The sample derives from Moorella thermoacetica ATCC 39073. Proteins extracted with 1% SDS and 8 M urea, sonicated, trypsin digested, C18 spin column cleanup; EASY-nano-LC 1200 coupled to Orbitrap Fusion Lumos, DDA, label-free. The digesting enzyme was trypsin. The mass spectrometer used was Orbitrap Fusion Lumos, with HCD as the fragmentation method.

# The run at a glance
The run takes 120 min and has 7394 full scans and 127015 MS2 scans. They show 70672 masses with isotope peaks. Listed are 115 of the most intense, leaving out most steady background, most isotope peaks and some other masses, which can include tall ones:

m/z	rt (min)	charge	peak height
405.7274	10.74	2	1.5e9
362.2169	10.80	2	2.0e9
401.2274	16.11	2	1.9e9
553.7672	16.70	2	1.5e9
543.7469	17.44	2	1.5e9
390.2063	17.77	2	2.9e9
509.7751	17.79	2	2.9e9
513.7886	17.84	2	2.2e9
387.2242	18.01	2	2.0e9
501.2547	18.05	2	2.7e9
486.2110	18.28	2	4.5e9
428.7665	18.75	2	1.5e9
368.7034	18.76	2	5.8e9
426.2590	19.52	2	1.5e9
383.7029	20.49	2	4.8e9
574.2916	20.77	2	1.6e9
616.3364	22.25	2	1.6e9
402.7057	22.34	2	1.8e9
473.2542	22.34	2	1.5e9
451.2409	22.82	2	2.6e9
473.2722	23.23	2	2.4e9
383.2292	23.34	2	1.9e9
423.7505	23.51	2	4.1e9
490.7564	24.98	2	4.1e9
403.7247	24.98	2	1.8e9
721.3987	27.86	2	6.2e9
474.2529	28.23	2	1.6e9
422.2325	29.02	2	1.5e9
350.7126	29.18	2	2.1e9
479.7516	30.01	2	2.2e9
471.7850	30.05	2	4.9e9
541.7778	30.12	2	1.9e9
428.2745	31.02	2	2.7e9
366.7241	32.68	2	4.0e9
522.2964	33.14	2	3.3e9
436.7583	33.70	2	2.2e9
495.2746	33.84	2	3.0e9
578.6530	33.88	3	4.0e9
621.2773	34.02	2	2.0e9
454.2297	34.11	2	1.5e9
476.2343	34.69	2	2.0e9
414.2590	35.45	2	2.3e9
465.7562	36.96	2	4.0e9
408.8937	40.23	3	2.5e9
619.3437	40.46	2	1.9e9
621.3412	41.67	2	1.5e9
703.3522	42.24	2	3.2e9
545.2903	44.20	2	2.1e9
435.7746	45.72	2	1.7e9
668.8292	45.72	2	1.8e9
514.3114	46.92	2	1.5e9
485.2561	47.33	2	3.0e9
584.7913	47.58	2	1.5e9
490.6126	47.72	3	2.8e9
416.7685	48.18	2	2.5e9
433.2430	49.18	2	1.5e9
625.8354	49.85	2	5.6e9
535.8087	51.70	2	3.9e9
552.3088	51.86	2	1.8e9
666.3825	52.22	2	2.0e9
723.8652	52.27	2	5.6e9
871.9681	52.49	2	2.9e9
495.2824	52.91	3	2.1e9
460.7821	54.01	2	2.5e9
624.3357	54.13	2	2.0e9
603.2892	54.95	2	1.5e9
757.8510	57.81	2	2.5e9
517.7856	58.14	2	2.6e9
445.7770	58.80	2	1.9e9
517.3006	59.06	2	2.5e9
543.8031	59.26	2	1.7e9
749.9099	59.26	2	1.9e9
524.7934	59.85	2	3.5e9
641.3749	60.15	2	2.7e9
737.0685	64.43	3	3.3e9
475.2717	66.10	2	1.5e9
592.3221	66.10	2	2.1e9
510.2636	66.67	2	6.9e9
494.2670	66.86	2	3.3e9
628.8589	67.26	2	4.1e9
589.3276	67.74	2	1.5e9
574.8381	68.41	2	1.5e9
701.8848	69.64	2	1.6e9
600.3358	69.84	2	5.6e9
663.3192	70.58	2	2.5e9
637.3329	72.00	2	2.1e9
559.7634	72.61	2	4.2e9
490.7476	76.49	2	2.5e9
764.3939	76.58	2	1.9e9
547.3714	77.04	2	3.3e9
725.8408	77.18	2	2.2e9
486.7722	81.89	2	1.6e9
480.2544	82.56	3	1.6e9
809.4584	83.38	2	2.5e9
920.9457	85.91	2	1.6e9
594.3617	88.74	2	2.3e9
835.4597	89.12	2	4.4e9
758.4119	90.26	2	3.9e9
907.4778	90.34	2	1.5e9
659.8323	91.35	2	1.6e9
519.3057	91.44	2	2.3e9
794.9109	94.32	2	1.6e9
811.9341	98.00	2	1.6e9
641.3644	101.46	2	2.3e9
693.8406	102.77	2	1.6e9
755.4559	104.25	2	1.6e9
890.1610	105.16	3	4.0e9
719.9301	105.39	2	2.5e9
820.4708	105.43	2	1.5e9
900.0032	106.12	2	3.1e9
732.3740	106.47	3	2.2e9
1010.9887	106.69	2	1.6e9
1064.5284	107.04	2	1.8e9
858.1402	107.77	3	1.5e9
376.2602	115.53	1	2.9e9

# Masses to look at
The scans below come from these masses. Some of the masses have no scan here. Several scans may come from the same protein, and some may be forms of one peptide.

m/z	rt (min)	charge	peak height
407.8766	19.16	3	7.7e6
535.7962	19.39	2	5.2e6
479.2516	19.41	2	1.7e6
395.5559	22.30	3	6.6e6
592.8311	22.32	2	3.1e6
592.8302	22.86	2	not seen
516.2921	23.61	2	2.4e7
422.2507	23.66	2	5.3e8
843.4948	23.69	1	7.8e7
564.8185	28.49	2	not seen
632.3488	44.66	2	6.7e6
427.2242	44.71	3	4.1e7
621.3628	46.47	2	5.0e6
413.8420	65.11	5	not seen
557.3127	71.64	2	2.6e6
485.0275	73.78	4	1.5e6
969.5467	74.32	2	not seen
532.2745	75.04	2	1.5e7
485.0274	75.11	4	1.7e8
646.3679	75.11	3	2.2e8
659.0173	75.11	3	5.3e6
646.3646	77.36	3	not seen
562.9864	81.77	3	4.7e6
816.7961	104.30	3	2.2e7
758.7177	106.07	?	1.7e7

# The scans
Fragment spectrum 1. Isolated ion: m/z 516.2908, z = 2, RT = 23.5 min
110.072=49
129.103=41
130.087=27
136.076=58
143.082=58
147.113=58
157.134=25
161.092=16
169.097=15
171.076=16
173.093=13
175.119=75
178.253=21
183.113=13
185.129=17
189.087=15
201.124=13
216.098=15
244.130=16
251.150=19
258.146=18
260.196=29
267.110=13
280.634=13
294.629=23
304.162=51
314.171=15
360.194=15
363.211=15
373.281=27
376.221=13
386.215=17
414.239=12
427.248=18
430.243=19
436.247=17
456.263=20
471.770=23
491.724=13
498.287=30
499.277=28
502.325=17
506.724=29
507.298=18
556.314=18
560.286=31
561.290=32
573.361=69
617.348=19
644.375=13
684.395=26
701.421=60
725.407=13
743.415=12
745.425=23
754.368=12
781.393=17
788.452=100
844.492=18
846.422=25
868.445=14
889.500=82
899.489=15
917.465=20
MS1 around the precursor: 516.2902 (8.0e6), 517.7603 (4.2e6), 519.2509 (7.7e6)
Annotated peaks: y7 at 788.452, y8 at 889.500, y5 at 573.361, y6 at 701.421, b2 at 143.082, y1 at 147.113, y1-H2O at 129.103, y2 at 260.196, y1-NH3 at 130.087, y3 at 373.281, y6-NH3 at 684.395, y9-H2O^2 at 471.770, y7-NH3^2 at 386.215, y8-H2O^2 at 436.247, y4 at 502.325, b3 at 244.130, internal AEL at 314.171, b9-NH3 at 868.445, b8-H2O at 754.368
Putative peptide: AATSQAELLK, almost certain, 99%
Source protein: Bifunctional protein FolD (folD, Q2RIB4)

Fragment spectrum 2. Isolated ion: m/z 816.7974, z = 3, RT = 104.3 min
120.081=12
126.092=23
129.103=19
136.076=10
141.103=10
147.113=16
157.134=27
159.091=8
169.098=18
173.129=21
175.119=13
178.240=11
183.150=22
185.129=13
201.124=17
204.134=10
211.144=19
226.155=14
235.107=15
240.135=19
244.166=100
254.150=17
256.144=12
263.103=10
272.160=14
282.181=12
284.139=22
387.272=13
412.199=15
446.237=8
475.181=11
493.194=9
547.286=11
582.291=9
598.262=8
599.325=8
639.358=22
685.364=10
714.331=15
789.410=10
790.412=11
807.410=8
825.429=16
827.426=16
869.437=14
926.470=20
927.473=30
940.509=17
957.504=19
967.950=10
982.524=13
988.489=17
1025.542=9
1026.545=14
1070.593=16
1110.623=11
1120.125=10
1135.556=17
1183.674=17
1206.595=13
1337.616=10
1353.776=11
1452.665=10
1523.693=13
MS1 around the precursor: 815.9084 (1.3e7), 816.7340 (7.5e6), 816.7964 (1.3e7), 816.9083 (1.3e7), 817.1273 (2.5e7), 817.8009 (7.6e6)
Annotated peaks: y2 at 244.166, imm(K(ac)-NH3) at 126.092, a2 at 183.150, internal PAA at 240.135, b2 at 211.144, y1-H2O at 129.103, y8 at 957.504, y10 at 1183.674, y9 at 1070.593, y1 at 147.113, b9 at 869.437, y2-H2O at 226.155, b10 at 982.524, b3 at 282.181, y11 at 1353.776, y20-H2O^2 at 1110.623
Putative peptide: LPAATSQAELLK(+42.01)LIDQLNKDPK, about even, 40%
Source protein: Bifunctional protein FolD (folD, Q2RIB4), if the peptide is right

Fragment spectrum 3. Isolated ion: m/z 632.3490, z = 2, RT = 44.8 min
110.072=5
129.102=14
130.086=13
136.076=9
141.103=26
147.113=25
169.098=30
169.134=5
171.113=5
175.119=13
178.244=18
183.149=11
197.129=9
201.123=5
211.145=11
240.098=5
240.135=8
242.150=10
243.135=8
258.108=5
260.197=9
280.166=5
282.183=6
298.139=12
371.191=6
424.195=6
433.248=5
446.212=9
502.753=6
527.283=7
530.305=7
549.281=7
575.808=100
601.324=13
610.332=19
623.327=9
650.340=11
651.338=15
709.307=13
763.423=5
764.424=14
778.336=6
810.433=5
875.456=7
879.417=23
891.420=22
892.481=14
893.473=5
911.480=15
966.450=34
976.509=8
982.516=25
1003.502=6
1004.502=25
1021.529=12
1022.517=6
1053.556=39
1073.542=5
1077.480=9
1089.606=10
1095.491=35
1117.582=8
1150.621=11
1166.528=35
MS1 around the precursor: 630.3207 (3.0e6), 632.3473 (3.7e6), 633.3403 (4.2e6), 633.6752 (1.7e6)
Annotated peaks: y11^2 at 575.808, y10 at 1053.556, internal PA at 169.098, internal PA-CO at 141.103, b10 at 1004.502, y1 at 147.113, y9 at 982.516, b9 at 891.420, y8 at 911.480, y1-H2O at 129.102, y1-NH3 at 130.086, b2 at 211.145, a2 at 183.149, y2 at 260.197, internal PAA at 240.135, b11 at 1117.582, a10 at 976.509, y10^2 at 527.283, b3 at 282.183, y7 at 810.433, y8-H2O at 893.473
Putative peptide: LPAATSQAELLK, carrying a sodium ion in place of a proton (+21.982 Da) at an undetermined site, highly likely, 90%
Source protein: Bifunctional protein FolD (folD, Q2RIB4)

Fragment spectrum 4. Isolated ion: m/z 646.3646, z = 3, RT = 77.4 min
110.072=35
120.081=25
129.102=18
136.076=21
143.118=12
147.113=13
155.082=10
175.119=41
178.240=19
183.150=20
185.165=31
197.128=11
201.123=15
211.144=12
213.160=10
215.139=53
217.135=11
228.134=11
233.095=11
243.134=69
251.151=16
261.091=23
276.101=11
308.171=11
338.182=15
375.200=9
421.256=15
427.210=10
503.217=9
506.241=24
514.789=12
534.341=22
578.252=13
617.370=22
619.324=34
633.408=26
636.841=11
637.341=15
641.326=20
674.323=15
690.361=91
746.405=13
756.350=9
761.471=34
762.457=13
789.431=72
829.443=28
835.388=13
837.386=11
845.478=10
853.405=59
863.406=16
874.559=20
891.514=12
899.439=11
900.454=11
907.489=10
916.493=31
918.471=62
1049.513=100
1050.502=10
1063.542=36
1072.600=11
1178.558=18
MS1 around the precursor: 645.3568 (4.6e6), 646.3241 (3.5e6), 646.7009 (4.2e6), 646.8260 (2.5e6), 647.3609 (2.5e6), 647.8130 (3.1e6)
Annotated peaks: y7 at 853.405, y9 at 1063.542, imm(H) at 110.072, b7 at 761.471, b6 at 633.408, b5 at 534.341, b8 at 874.559, y5 at 641.326, y1-H2O at 129.102, b2 at 251.151, b4 at 421.256, y7-H2O at 835.388, y1 at 147.113, b3 at 308.171, y7^2 at 427.210, y6 at 756.350
Putative peptide: IHGILVQLPLPDHIDEK, almost certain, 99%
Source protein: Bifunctional protein FolD (folD, Q2RIB4)
Likely also present: LEMEVALMAER, 2+, precursor 646.32. Ions: y1 at 175.119, b2 at 243.134, y3 at 375.200, b4 at 503.217, y4 at 506.241, y5 at 619.324, y6 at 690.361, y7 at 789.431, y8 at 918.471, y9 at 1049.513, y10 at 1178.558

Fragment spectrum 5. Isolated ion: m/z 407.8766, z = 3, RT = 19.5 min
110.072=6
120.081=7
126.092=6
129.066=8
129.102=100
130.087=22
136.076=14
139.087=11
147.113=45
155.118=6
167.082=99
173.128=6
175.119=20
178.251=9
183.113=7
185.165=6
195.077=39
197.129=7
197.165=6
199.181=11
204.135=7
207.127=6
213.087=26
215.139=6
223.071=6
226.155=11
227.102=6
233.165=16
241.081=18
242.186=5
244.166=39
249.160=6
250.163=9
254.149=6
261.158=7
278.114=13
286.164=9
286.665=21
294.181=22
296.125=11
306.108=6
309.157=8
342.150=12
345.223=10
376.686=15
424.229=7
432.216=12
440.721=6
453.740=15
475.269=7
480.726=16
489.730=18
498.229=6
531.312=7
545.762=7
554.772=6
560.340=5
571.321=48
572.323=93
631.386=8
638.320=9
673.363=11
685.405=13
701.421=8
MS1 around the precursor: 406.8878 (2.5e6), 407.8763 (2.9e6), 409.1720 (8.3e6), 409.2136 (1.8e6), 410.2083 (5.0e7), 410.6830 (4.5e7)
Annotated peaks: -
Putative peptide: none found

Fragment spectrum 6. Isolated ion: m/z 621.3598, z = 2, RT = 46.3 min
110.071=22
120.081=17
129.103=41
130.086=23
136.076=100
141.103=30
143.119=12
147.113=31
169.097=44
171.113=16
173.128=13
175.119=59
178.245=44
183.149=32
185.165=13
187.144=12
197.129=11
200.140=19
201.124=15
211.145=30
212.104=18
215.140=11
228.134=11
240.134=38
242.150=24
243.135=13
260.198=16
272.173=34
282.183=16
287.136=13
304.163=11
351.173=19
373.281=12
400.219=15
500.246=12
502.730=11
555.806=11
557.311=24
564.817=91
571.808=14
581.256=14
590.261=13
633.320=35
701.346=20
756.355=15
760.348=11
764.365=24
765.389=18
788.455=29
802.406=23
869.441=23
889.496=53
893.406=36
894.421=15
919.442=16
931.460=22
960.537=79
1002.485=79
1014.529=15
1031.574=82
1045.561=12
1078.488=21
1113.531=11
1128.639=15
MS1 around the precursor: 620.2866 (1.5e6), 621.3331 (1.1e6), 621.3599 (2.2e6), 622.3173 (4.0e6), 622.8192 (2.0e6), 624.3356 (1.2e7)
Relative to scan 3, the neutral mass is about 21.98 Da lighter. Recurring here: scan 3's b2, b3, y1 and y2. Moved by the same mass: that scan's b9 to 869.441, y7 to 788.455, y8 to 889.496, y9 to 960.537, y10 to 1031.574.
Annotated peaks: y11^2 at 564.817, y10 at 1031.574, y9 at 960.537, y8 at 889.496, y1-H2O at 129.103, internal PAA at 240.134, a2 at 183.149, y1 at 147.113, b2 at 211.145, y7 at 788.455, b9 at 869.441, y1-NH3 at 130.086, y2 at 260.198, b3 at 282.183, y11 at 1128.639, internal SQA at 287.136, y3 at 373.281, y11-H2O^2 at 555.806
Putative peptide: LPAATSQAELLK, almost certain, 99%
Source protein: Bifunctional protein FolD (folD, Q2RIB4)
Likely also present: YGQEMSIEER, 2+, precursor 621.28. Ions: y1 at 175.119, y2 at 304.163, y5 at 633.320, y6 at 764.365, y7 at 893.406, y9 at 1078.488

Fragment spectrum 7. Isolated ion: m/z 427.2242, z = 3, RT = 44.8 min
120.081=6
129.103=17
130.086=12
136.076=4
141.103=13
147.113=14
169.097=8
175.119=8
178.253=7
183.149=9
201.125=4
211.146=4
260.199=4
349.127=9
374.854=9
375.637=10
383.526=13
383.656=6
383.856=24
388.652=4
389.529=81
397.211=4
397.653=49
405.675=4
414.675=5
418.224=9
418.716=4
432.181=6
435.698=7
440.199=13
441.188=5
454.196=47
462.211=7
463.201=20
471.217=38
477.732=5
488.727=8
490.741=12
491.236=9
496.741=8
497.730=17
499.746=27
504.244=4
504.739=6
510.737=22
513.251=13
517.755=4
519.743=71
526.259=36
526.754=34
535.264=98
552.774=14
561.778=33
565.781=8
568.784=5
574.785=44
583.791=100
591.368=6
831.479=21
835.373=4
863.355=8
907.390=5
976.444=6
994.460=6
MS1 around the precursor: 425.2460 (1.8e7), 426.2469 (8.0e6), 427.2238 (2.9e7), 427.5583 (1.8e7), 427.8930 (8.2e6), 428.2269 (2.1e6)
Compared with scan 6, this peptide measures about 37.95 Da heavier. The peaks in common include that scan's b2, y1 and y2. Moved by the same mass, divided by the ion's charge: that scan's b9 to 907.390, y11^2 to 583.791.
Annotated peaks: y11^2 at 583.791, y10^2 at 535.264, y11^3 at 389.529, y11-H2O^2 at 574.785, y10-H2O^2 at 526.259, y10-NH3^2 at 526.754, y9^2 at 499.746, y1-H2O at 129.103, y1 at 147.113, y1-NH3 at 130.086, y9-H2O^2 at 490.741, a2 at 183.149, y9-NH3^2 at 491.236, b9 at 907.390, b2 at 211.146, y2 at 260.199
Putative peptide: LPAATSQAELLK and a calcium ion in place of two protons (+37.947 Da), position not fixed by the fragments, highly likely, 90%
Source protein: Bifunctional protein FolD (folD, Q2RIB4)

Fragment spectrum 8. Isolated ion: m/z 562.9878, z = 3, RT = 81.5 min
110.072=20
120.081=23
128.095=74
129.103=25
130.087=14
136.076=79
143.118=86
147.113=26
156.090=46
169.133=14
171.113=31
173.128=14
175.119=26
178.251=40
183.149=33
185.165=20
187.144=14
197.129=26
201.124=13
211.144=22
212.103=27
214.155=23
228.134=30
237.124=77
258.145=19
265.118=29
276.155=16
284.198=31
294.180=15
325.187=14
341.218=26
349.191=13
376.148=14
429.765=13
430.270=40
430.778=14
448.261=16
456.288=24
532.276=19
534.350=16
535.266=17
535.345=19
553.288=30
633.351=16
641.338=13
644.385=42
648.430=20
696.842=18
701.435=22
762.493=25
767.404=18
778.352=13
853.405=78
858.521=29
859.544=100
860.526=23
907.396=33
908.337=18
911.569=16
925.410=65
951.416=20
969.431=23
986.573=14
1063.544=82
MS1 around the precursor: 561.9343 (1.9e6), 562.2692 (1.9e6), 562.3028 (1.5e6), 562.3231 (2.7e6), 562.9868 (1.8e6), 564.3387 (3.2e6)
Compared with scan 4, the neutral mass is about 250.13 Da lighter. Recurring here: that scan's y1, y7 and y9.
Annotated peaks: a2 at 143.118, y9 at 1063.544, y7 at 853.405, b3 at 284.198, b2 at 171.113, y1 at 147.113, internal LVQ at 341.218, y1-H2O at 129.103, imm(H) at 110.072, y2-H2O at 258.145, y9^2 at 532.276, y2 at 276.155, y1-NH3 at 130.087
Putative peptide: GILVQLPLPDHIDEK, almost certain, 99%
Source protein: Bifunctional protein FolD (folD, Q2RIB4)

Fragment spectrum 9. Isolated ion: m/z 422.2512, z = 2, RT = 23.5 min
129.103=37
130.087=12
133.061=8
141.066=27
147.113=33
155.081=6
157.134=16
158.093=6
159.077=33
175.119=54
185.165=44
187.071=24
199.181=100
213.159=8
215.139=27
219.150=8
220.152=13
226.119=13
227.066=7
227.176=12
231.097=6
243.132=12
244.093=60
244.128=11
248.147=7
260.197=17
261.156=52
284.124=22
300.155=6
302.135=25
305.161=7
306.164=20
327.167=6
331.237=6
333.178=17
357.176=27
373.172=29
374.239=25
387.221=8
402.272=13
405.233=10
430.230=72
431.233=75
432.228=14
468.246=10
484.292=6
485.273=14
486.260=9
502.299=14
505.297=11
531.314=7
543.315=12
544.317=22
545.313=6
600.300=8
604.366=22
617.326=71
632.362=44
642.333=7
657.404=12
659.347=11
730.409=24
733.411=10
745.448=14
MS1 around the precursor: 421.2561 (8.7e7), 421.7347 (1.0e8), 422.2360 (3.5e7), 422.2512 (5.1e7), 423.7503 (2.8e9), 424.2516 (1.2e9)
Annotated peaks: a2 at 199.181, y5 at 617.326, y2 at 261.156, y1-H2O at 129.103, y1 at 147.113, internal IDQ at 357.176, y3 at 374.239, y6 at 730.409, y4-NH3 at 485.273, y4 at 502.299, y1-NH3 at 130.087, b2 at 227.176, y2-NH3 at 244.128, y5-NH3 at 600.300, y4-H2O at 484.292
Putative peptide: LIDQLNK, almost certain, 99%
Source protein: Bifunctional protein FolD (folD, Q2RIB4)
Likely also present: VLTEAAIK, 2+, precursor 422.76. Ions: b2 at 213.159, y2 at 260.197, y3 at 331.237, y4 at 402.272, y5 at 531.314, y6 at 632.362, y7 at 745.448

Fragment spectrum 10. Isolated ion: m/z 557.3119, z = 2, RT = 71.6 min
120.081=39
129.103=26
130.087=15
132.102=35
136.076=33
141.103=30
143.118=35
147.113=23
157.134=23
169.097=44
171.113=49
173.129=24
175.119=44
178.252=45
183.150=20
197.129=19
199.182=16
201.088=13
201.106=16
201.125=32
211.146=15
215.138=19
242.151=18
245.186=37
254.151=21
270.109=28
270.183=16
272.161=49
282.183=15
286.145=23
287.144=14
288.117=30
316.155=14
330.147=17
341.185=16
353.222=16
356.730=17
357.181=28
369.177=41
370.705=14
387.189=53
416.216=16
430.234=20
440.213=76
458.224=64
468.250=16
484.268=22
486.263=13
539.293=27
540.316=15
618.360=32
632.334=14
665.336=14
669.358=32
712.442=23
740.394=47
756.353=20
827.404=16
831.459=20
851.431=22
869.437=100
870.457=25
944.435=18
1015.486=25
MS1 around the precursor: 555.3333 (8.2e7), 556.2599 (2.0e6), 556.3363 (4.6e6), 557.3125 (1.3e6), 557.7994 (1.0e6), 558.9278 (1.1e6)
Against scan 6, the neutral mass is about 128.10 Da lighter. The peaks in common include that scan's b2, b3 and b9. Shifted by that mass: that scan's y2 to 132.102 (y1 here), y3 to 245.186 (y2 here).
Annotated peaks: b9 at 869.437, b8 at 740.394, y2 at 245.186, y1 at 132.102, b7 at 669.358, b9-H2O at 851.431, a2 at 183.150, b4 at 353.222, b3 at 282.183, b2 at 211.146
Putative peptide: LPAATSQAELL, almost certain, 99%
Source protein: Bifunctional protein FolD (folD, Q2RIB4)

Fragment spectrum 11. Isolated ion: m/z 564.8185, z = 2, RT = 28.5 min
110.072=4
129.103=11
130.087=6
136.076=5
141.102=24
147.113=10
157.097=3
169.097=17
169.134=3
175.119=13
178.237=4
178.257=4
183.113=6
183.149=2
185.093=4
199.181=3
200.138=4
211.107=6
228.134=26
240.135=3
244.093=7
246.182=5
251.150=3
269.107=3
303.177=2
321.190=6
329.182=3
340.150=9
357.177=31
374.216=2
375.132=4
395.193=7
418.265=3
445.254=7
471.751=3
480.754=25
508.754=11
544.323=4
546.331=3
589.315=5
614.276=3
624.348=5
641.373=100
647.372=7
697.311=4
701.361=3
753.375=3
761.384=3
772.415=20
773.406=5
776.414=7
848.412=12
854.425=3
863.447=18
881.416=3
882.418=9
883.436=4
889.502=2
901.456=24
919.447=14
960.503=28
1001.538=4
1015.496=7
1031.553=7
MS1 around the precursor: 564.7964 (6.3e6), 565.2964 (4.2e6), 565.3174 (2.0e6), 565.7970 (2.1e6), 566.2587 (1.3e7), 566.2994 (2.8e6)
Annotated peaks: a2 at 141.102, b2 at 169.097, y1-H2O at 129.103, y1 at 147.113, y8^2 at 445.254, y1-NH3 at 130.087, b3 at 240.135, y8 at 889.502
Putative peptide: PAATSQAELLK, about even, 40%
Source protein: Bifunctional protein FolD (folD, Q2RIB4), if the peptide is right

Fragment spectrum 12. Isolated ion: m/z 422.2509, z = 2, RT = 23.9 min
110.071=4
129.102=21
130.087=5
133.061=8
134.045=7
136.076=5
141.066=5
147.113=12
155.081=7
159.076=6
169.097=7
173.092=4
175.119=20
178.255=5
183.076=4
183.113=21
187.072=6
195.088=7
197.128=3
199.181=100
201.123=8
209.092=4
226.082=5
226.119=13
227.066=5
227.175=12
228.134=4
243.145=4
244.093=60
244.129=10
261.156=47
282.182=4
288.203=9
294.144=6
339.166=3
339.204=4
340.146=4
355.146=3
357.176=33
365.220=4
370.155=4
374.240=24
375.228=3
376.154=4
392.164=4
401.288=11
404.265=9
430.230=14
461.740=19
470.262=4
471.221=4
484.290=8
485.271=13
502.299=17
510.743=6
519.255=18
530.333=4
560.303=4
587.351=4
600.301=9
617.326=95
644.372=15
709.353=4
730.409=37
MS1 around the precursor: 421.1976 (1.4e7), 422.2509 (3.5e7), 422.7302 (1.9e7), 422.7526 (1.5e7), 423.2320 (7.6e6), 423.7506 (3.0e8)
The same precursor as scan 9 and at about the same time. Shared peaks include that scan's b2, y1, y2, y3, y4, y5 and y6.
Annotated peaks: a2 at 199.181, y5 at 617.326, internal DQ at 244.093, y2 at 261.156, y6 at 730.409, internal IDQ at 357.176, y3 at 374.240, y1-H2O at 129.102, y4 at 502.299, y4-NH3 at 485.271, y1 at 147.113, b2 at 227.175, y2-NH3 at 244.129, y5-NH3 at 600.301, y4-H2O at 484.290, y1-NH3 at 130.087, y2-H2O at 243.145, internal DQLN at 471.221, b4 at 470.262, internal LN at 228.134
Putative peptide: LIDQLNK, almost certain, 99%
Source protein: Bifunctional protein FolD (folD, Q2RIB4)

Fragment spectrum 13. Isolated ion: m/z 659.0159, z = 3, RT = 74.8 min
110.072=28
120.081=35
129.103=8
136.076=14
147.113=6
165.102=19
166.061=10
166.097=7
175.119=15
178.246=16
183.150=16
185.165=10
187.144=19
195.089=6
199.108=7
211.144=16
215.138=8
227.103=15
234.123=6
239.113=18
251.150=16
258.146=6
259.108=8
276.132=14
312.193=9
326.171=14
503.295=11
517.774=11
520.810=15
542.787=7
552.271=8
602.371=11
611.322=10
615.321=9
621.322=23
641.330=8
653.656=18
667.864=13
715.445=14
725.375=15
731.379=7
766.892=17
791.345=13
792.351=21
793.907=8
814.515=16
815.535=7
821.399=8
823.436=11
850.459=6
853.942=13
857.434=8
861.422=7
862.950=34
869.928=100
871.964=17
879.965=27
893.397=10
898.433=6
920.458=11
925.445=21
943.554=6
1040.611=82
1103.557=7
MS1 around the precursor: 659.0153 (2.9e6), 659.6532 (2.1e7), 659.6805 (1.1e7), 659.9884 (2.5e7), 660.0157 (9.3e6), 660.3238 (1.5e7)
Annotated peaks: -
Putative peptide: not identified

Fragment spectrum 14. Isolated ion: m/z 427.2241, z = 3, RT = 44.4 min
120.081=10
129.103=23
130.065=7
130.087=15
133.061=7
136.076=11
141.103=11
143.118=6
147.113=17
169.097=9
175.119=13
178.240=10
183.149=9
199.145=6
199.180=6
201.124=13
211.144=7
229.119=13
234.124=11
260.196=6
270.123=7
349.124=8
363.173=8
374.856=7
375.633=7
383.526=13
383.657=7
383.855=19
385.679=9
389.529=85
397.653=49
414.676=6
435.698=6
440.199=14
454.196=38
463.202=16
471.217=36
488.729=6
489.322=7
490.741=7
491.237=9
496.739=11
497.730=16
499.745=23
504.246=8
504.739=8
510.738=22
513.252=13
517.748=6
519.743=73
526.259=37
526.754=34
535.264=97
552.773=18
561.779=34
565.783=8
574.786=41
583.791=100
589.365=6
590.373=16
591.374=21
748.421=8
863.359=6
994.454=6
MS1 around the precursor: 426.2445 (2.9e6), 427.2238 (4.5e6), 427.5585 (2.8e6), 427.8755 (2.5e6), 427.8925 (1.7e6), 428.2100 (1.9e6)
Annotated peaks: y11^2 at 583.791, y10^2 at 535.264, y11^3 at 389.529, y11-H2O^2 at 574.786, y10-H2O^2 at 526.259, y10-NH3^2 at 526.754, y9^2 at 499.745, y1-H2O at 129.103, y1 at 147.113, y1-NH3 at 130.087, a2 at 183.149, y9-NH3^2 at 491.237, b2 at 211.144, y9-H2O^2 at 490.741, y2 at 260.196
Putative peptide: LPAATSQAELLK plus a calcium ion in place of two protons (+37.947 Da), site not determined, about even, 40%
Source protein: Bifunctional protein FolD (folD, Q2RIB4), if the peptide is right

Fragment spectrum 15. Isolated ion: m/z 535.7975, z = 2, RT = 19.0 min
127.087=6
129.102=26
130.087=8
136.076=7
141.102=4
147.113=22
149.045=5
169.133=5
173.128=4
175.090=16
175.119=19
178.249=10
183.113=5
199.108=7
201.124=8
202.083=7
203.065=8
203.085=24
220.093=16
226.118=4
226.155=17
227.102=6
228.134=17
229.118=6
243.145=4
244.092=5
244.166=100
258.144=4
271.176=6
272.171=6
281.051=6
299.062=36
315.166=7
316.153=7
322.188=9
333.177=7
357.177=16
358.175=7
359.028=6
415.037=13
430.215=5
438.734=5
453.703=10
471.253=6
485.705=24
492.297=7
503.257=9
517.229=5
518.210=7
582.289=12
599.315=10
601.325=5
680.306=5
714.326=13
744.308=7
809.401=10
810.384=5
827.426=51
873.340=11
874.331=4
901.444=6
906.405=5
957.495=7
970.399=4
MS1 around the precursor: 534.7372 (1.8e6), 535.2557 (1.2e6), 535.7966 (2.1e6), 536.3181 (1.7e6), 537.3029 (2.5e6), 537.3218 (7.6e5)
Annotated peaks: y2 at 244.166, b7 at 827.426, y1-H2O at 129.102, y1 at 147.113, y2-H2O at 226.155, b3 at 357.177, a2 at 201.124, y1-NH3 at 130.087, internal NKD at 358.175, y8 at 957.495, b2 at 229.118, internal LNKD at 471.253, y5 at 601.325
Putative peptide: IDQLNKDPK, almost certain, 99%
Source protein: Bifunctional protein FolD (folD, Q2RIB4)

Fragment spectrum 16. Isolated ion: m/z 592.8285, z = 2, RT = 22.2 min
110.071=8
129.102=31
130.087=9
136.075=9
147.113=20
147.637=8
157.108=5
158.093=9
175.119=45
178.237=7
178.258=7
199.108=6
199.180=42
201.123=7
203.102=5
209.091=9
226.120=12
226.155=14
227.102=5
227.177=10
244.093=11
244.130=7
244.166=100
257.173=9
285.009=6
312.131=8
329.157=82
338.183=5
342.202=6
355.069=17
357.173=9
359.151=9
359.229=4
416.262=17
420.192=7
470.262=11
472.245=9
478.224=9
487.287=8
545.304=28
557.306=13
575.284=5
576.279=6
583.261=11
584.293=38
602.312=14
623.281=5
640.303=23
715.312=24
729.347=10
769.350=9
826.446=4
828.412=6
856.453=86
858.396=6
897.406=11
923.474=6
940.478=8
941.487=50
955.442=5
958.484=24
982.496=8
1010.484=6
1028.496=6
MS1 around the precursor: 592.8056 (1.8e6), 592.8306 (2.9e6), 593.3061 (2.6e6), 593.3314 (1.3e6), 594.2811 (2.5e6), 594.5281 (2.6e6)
Compared with scan 15, the neutral mass is about 114.06 Da heavier. Recurring here: that scan's y1 and y2. Moved by the same mass: scan 15's b7 to 941.487 (b8 here).
Annotated peaks: y2 at 244.166, b8 at 941.487, a2 at 199.180, y1-H2O at 129.102, y8 at 958.484, y1 at 147.113, y2-H2O at 226.155, y5 at 602.312, b4 at 470.262, b2 at 227.177, y1-NH3 at 130.087, y4 at 487.287, y8-H2O at 940.478, b8-H2O at 923.474, b3 at 342.202
Putative peptide: LIDQLN(+0.98)KDPK, almost certain, 98%
Source protein: Bifunctional protein FolD (folD, Q2RIB4)

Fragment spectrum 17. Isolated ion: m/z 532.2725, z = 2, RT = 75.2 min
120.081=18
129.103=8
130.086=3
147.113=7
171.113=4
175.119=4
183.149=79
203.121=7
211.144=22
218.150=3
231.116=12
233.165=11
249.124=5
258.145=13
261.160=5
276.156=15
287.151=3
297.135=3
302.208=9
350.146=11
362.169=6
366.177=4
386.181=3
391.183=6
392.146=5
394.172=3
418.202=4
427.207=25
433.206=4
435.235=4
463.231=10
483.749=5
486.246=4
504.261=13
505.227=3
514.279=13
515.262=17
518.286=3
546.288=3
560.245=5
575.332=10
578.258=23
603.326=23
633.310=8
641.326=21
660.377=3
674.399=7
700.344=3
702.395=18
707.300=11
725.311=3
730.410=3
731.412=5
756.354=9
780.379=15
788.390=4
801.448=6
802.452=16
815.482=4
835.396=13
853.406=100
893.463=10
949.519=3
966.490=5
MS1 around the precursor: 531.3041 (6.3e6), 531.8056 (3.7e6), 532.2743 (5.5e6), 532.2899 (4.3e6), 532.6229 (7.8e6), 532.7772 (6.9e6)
Relative to scan 8, this peptide measures about 623.41 Da lighter. Recurring here: that scan's y1, y2 and y7.
Annotated peaks: y7 at 853.406, a2 at 183.149, y7^2 at 427.207, internal PDHID at 578.258, b2 at 211.144, y5 at 641.326, y2 at 276.156, y7-H2O at 835.396, y2-H2O at 258.145, internal PDH at 350.146, internal PDHIDE at 707.300, internal LPDH at 463.231, y6 at 756.354, y1-H2O at 129.103, y1 at 147.113, y3 at 391.183, y8^2 at 483.749, y8 at 966.490, y7-H2O^2 at 418.202, b7 at 788.390, internal DHI at 366.177, y1-NH3 at 130.086
Putative peptide: PLPDHIDEK, almost certain, 99%
Source protein: Bifunctional protein FolD (folD, Q2RIB4)

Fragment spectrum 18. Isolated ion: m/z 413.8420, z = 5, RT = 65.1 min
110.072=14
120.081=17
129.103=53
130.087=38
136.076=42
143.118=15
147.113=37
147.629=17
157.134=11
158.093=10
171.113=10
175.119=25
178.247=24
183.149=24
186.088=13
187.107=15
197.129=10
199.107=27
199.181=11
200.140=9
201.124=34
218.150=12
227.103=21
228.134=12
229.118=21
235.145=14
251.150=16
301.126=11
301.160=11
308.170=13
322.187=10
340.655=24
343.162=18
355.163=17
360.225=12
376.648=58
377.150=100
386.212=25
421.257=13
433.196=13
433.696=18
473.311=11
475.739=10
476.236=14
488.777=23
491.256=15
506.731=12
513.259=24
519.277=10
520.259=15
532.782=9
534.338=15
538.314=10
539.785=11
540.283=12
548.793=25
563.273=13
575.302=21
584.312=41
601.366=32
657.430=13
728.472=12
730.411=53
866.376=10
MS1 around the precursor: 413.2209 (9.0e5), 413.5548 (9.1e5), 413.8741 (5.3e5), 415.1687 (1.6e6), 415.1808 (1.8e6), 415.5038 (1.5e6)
Compared with scan 4, the neutral mass is about 128.10 Da heavier. Shared peaks include that scan's b2, b3, b4, b5 and y1. Moved by the same mass, divided by the ion's charge: scan 4's y7^2 to 491.256 (y8^2 here).
Annotated peaks: y1-H2O at 129.103, y1-NH3 at 130.087, y1 at 147.113, b2 at 251.150, b5 at 534.338, y8^2 at 491.256, imm(H) at 110.072, b4 at 421.257, b3 at 308.170, y4 at 519.277
Putative peptide: IHGILVQLPLPDHIDEKK, highly likely, 90%
Source protein: Bifunctional protein FolD (folD, Q2RIB4)

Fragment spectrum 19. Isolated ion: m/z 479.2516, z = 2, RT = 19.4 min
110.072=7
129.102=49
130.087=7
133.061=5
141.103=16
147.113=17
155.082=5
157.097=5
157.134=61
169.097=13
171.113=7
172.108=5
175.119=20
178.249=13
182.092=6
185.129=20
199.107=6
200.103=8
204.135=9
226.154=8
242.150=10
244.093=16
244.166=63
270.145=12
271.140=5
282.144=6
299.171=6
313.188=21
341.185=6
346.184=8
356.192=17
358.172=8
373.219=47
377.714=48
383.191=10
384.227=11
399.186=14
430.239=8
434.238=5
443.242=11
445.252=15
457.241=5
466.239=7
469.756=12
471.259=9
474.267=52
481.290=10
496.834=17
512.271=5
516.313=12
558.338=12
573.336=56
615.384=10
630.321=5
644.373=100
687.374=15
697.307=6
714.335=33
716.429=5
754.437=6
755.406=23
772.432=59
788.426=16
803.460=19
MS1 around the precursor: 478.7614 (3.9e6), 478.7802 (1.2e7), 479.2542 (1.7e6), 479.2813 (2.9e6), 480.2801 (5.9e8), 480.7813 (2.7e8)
Annotated peaks: y2 at 244.166, y1-H2O at 129.102, b6 at 714.335, y1 at 147.113, b2 at 244.093, y2-H2O at 226.154, y1-NH3 at 130.087, y3-H2O at 341.185, b6-NH3 at 697.307
Putative peptide: DQLNKDPK, less likely, 35%
Source protein: Bifunctional protein FolD (folD, Q2RIB4), if the peptide is right

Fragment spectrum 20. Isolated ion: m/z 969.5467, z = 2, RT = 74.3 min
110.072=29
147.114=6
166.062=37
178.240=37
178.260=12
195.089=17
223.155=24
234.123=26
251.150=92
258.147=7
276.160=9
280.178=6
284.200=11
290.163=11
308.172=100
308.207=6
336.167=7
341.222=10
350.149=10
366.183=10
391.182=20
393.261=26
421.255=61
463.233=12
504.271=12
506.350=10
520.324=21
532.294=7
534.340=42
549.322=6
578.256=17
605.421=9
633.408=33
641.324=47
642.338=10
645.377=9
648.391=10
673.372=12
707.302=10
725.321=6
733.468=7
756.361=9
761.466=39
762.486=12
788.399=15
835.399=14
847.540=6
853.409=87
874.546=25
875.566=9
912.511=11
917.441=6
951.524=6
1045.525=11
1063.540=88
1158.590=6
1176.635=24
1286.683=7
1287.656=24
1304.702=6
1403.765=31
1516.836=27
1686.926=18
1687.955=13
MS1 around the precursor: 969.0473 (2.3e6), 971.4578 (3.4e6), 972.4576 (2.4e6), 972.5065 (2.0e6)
Annotated peaks: b3 at 308.172, b2 at 251.150, y9 at 1063.540, y7 at 853.409, b4 at 421.255, y5 at 641.324, b5 at 534.340, b7 at 761.466, b6 at 633.408, y12 at 1403.765, imm(H) at 110.072, y13 at 1516.836, a4 at 393.261, b8 at 874.546, y11-NH3 at 1287.656, a2 at 223.155, y10 at 1176.635, y3 at 391.182, y15 at 1686.926, internal PDHID at 578.256, internal HG at 195.089, y7-H2O at 835.399, internal LPDH at 463.233, y4 at 504.271, internal PLPDHI at 673.372, b3-H2O at 290.163, y16^2 at 912.511, y9-H2O at 1045.525, internal PDH at 350.149, internal PDHIDE at 707.302, y6 at 756.361, y2 at 276.160, a7 at 733.468, y2-H2O at 258.147, y11-H2O at 1286.683, y1 at 147.114, a3 at 280.178, y11 at 1304.702
Putative peptide: IHGILVQLPLPDHIDEK with an M+1 precursor, almost certain, 99%
Source protein: Bifunctional protein FolD (folD, Q2RIB4)

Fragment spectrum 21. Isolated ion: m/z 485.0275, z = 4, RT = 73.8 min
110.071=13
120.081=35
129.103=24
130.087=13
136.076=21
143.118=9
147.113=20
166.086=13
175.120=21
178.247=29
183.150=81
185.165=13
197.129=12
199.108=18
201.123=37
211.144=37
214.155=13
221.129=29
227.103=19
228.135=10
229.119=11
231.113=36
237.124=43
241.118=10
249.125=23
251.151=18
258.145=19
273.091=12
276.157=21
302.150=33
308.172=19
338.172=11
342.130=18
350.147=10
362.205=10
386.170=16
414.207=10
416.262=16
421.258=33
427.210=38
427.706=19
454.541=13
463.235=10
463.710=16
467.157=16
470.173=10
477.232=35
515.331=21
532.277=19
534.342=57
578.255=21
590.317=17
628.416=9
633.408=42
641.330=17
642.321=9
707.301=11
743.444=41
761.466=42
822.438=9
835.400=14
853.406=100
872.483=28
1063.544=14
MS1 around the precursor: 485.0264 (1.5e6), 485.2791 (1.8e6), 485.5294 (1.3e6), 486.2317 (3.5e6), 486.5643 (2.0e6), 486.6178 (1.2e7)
Same neutral mass as scan 4, in a different charge state, but 4 min earlier. Recurring here: that scan's b5, b6, b7, y1, y5, y7, y7^2 and y9.
Annotated peaks: y7 at 853.406, b5 at 534.342, b6 at 633.408, b7 at 761.466, y7^2 at 427.210, b4 at 421.258, y1-H2O at 129.103, y2 at 276.157, internal PDHID at 578.255, y1 at 147.113, y9^2 at 532.277, b3 at 308.172, y2-H2O at 258.145, b2 at 251.151, y5 at 641.330, y7-H2O at 835.400, y9 at 1063.544, y1-NH3 at 130.087, imm(H) at 110.071, internal PDHIDE at 707.301, internal LPDH at 463.235, internal PDH at 350.147
Putative peptide: IHGILVQLPLPDHIDEK, almost certain, 99%
Source protein: Bifunctional protein FolD (folD, Q2RIB4)

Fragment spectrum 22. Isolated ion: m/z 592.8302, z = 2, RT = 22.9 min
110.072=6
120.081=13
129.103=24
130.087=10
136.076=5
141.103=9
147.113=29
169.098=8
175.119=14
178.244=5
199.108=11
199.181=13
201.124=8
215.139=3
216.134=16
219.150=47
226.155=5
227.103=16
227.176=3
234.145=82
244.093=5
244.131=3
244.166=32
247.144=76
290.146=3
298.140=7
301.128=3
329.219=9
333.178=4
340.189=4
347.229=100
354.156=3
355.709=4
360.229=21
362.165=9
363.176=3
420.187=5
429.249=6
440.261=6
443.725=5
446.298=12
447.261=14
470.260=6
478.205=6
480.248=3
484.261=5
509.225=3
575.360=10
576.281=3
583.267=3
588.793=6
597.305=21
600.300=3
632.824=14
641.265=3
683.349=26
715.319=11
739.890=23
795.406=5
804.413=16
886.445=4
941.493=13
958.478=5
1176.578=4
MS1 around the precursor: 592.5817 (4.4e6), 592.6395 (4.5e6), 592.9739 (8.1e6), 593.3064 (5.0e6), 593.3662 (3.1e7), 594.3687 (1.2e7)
Annotated peaks: y2 at 244.166, y1 at 147.113, y1-H2O at 129.103, a2 at 199.181, b8 at 941.493, y1-NH3 at 130.087, b4 at 470.260, y8 at 958.478, y2-H2O at 226.155, b2 at 227.176
Putative peptide: LIDQLN(+0.98)KDPK, less likely, 35% or LIDQ(+0.98)LNKDPK, less likely, 5%
Source protein: Bifunctional protein FolD (folD, Q2RIB4), if the peptide is right

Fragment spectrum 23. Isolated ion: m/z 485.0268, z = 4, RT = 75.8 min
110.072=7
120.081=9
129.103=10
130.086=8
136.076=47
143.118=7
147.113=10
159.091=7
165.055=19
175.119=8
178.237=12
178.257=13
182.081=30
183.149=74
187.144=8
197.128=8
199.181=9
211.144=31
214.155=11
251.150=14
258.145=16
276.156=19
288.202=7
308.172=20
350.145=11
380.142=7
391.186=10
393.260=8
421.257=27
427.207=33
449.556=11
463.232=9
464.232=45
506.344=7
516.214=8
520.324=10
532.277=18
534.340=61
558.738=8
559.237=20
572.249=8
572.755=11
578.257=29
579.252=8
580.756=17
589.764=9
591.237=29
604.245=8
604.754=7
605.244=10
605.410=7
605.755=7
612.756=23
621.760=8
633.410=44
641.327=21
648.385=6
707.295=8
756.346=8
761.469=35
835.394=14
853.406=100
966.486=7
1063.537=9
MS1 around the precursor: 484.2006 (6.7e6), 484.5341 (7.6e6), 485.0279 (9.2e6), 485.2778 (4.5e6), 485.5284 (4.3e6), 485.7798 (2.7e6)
Same precursor as scan 21, but 2 min later. The peaks in common include scan 21's b7, y1, y2, y5, y7, y7^2, y9 and y9^2.
Annotated peaks: y7 at 853.406, internal LP-CO at 183.149, b5 at 534.340, b6 at 633.410, b7 at 761.469, y7^2 at 427.207, internal LP at 211.144, internal PDHID at 578.257, b4 at 421.257, y5 at 641.327, b3 at 308.172, y2 at 276.156, y9^2 at 532.277, y2-H2O at 258.145, b2 at 251.150, y7-H2O at 835.394, internal PDH at 350.145, y1-H2O at 129.103, y1 at 147.113, y3 at 391.186, internal LPDH at 463.232, y9 at 1063.537, y1-NH3 at 130.086, a4 at 393.260, a5 at 506.344, imm(H) at 110.072, y8 at 966.486, a6 at 605.410
Putative peptide: IHGILVQLPLPDHIDEK, almost certain, 99%
Source protein: Bifunctional protein FolD (folD, Q2RIB4)

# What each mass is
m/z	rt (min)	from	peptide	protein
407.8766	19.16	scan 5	no label	-
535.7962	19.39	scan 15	IDQLNKDPK	folD
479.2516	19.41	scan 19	DQLNKDPK (only a guess)	folD, if the peptide is right
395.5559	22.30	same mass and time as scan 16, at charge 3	LIDQLN(+0.98)KDPK	folD
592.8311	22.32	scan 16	LIDQLN(+0.98)KDPK	folD
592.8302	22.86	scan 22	LIDQLN(+0.98)KDPK (only a guess)	folD, if the peptide is right
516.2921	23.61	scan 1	AATSQAELLK	folD
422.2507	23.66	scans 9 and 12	LIDQLNK	folD
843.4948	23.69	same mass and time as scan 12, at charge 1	LIDQLNK	folD
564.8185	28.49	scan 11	PAATSQAELLK (only a guess)	folD, if the peptide is right
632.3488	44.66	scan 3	LPAATSQAELLK with a sodium ion in place of a proton (+21.982 Da) (unlocalised)	folD
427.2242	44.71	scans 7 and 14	LPAATSQAELLK + a calcium ion in place of two protons (+37.947 Da) (site open)	folD
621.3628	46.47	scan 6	LPAATSQAELLK	folD
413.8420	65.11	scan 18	IHGILVQLPLPDHIDEKK	folD
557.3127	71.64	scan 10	LPAATSQAELL	folD
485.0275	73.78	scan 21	IHGILVQLPLPDHIDEK	folD
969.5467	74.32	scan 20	IHGILVQLPLPDHIDEK with an M+1 precursor	folD
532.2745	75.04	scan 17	PLPDHIDEK	folD
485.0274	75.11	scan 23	IHGILVQLPLPDHIDEK	folD
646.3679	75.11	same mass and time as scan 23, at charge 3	IHGILVQLPLPDHIDEK	folD
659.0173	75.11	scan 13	no label	-
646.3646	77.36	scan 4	IHGILVQLPLPDHIDEK	folD
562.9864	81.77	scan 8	GILVQLPLPDHIDEK	folD
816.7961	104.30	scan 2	LPAATSQAELLK(+42.01)LIDQLNKDPK (only a guess)	folD, if the peptide is right
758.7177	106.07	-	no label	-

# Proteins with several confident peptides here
- Scans 1, 3, 4, 6, 7, 8, 9, 10, 12, 15, 16, 17, 18, 20, 21 and 23: 10 peptides of Bifunctional protein FolD (folD, Q2RIB4). These scans cover residues 69-108 of its 280 residues. Scans 2, 11, 14, 19 and 22 may belong here too.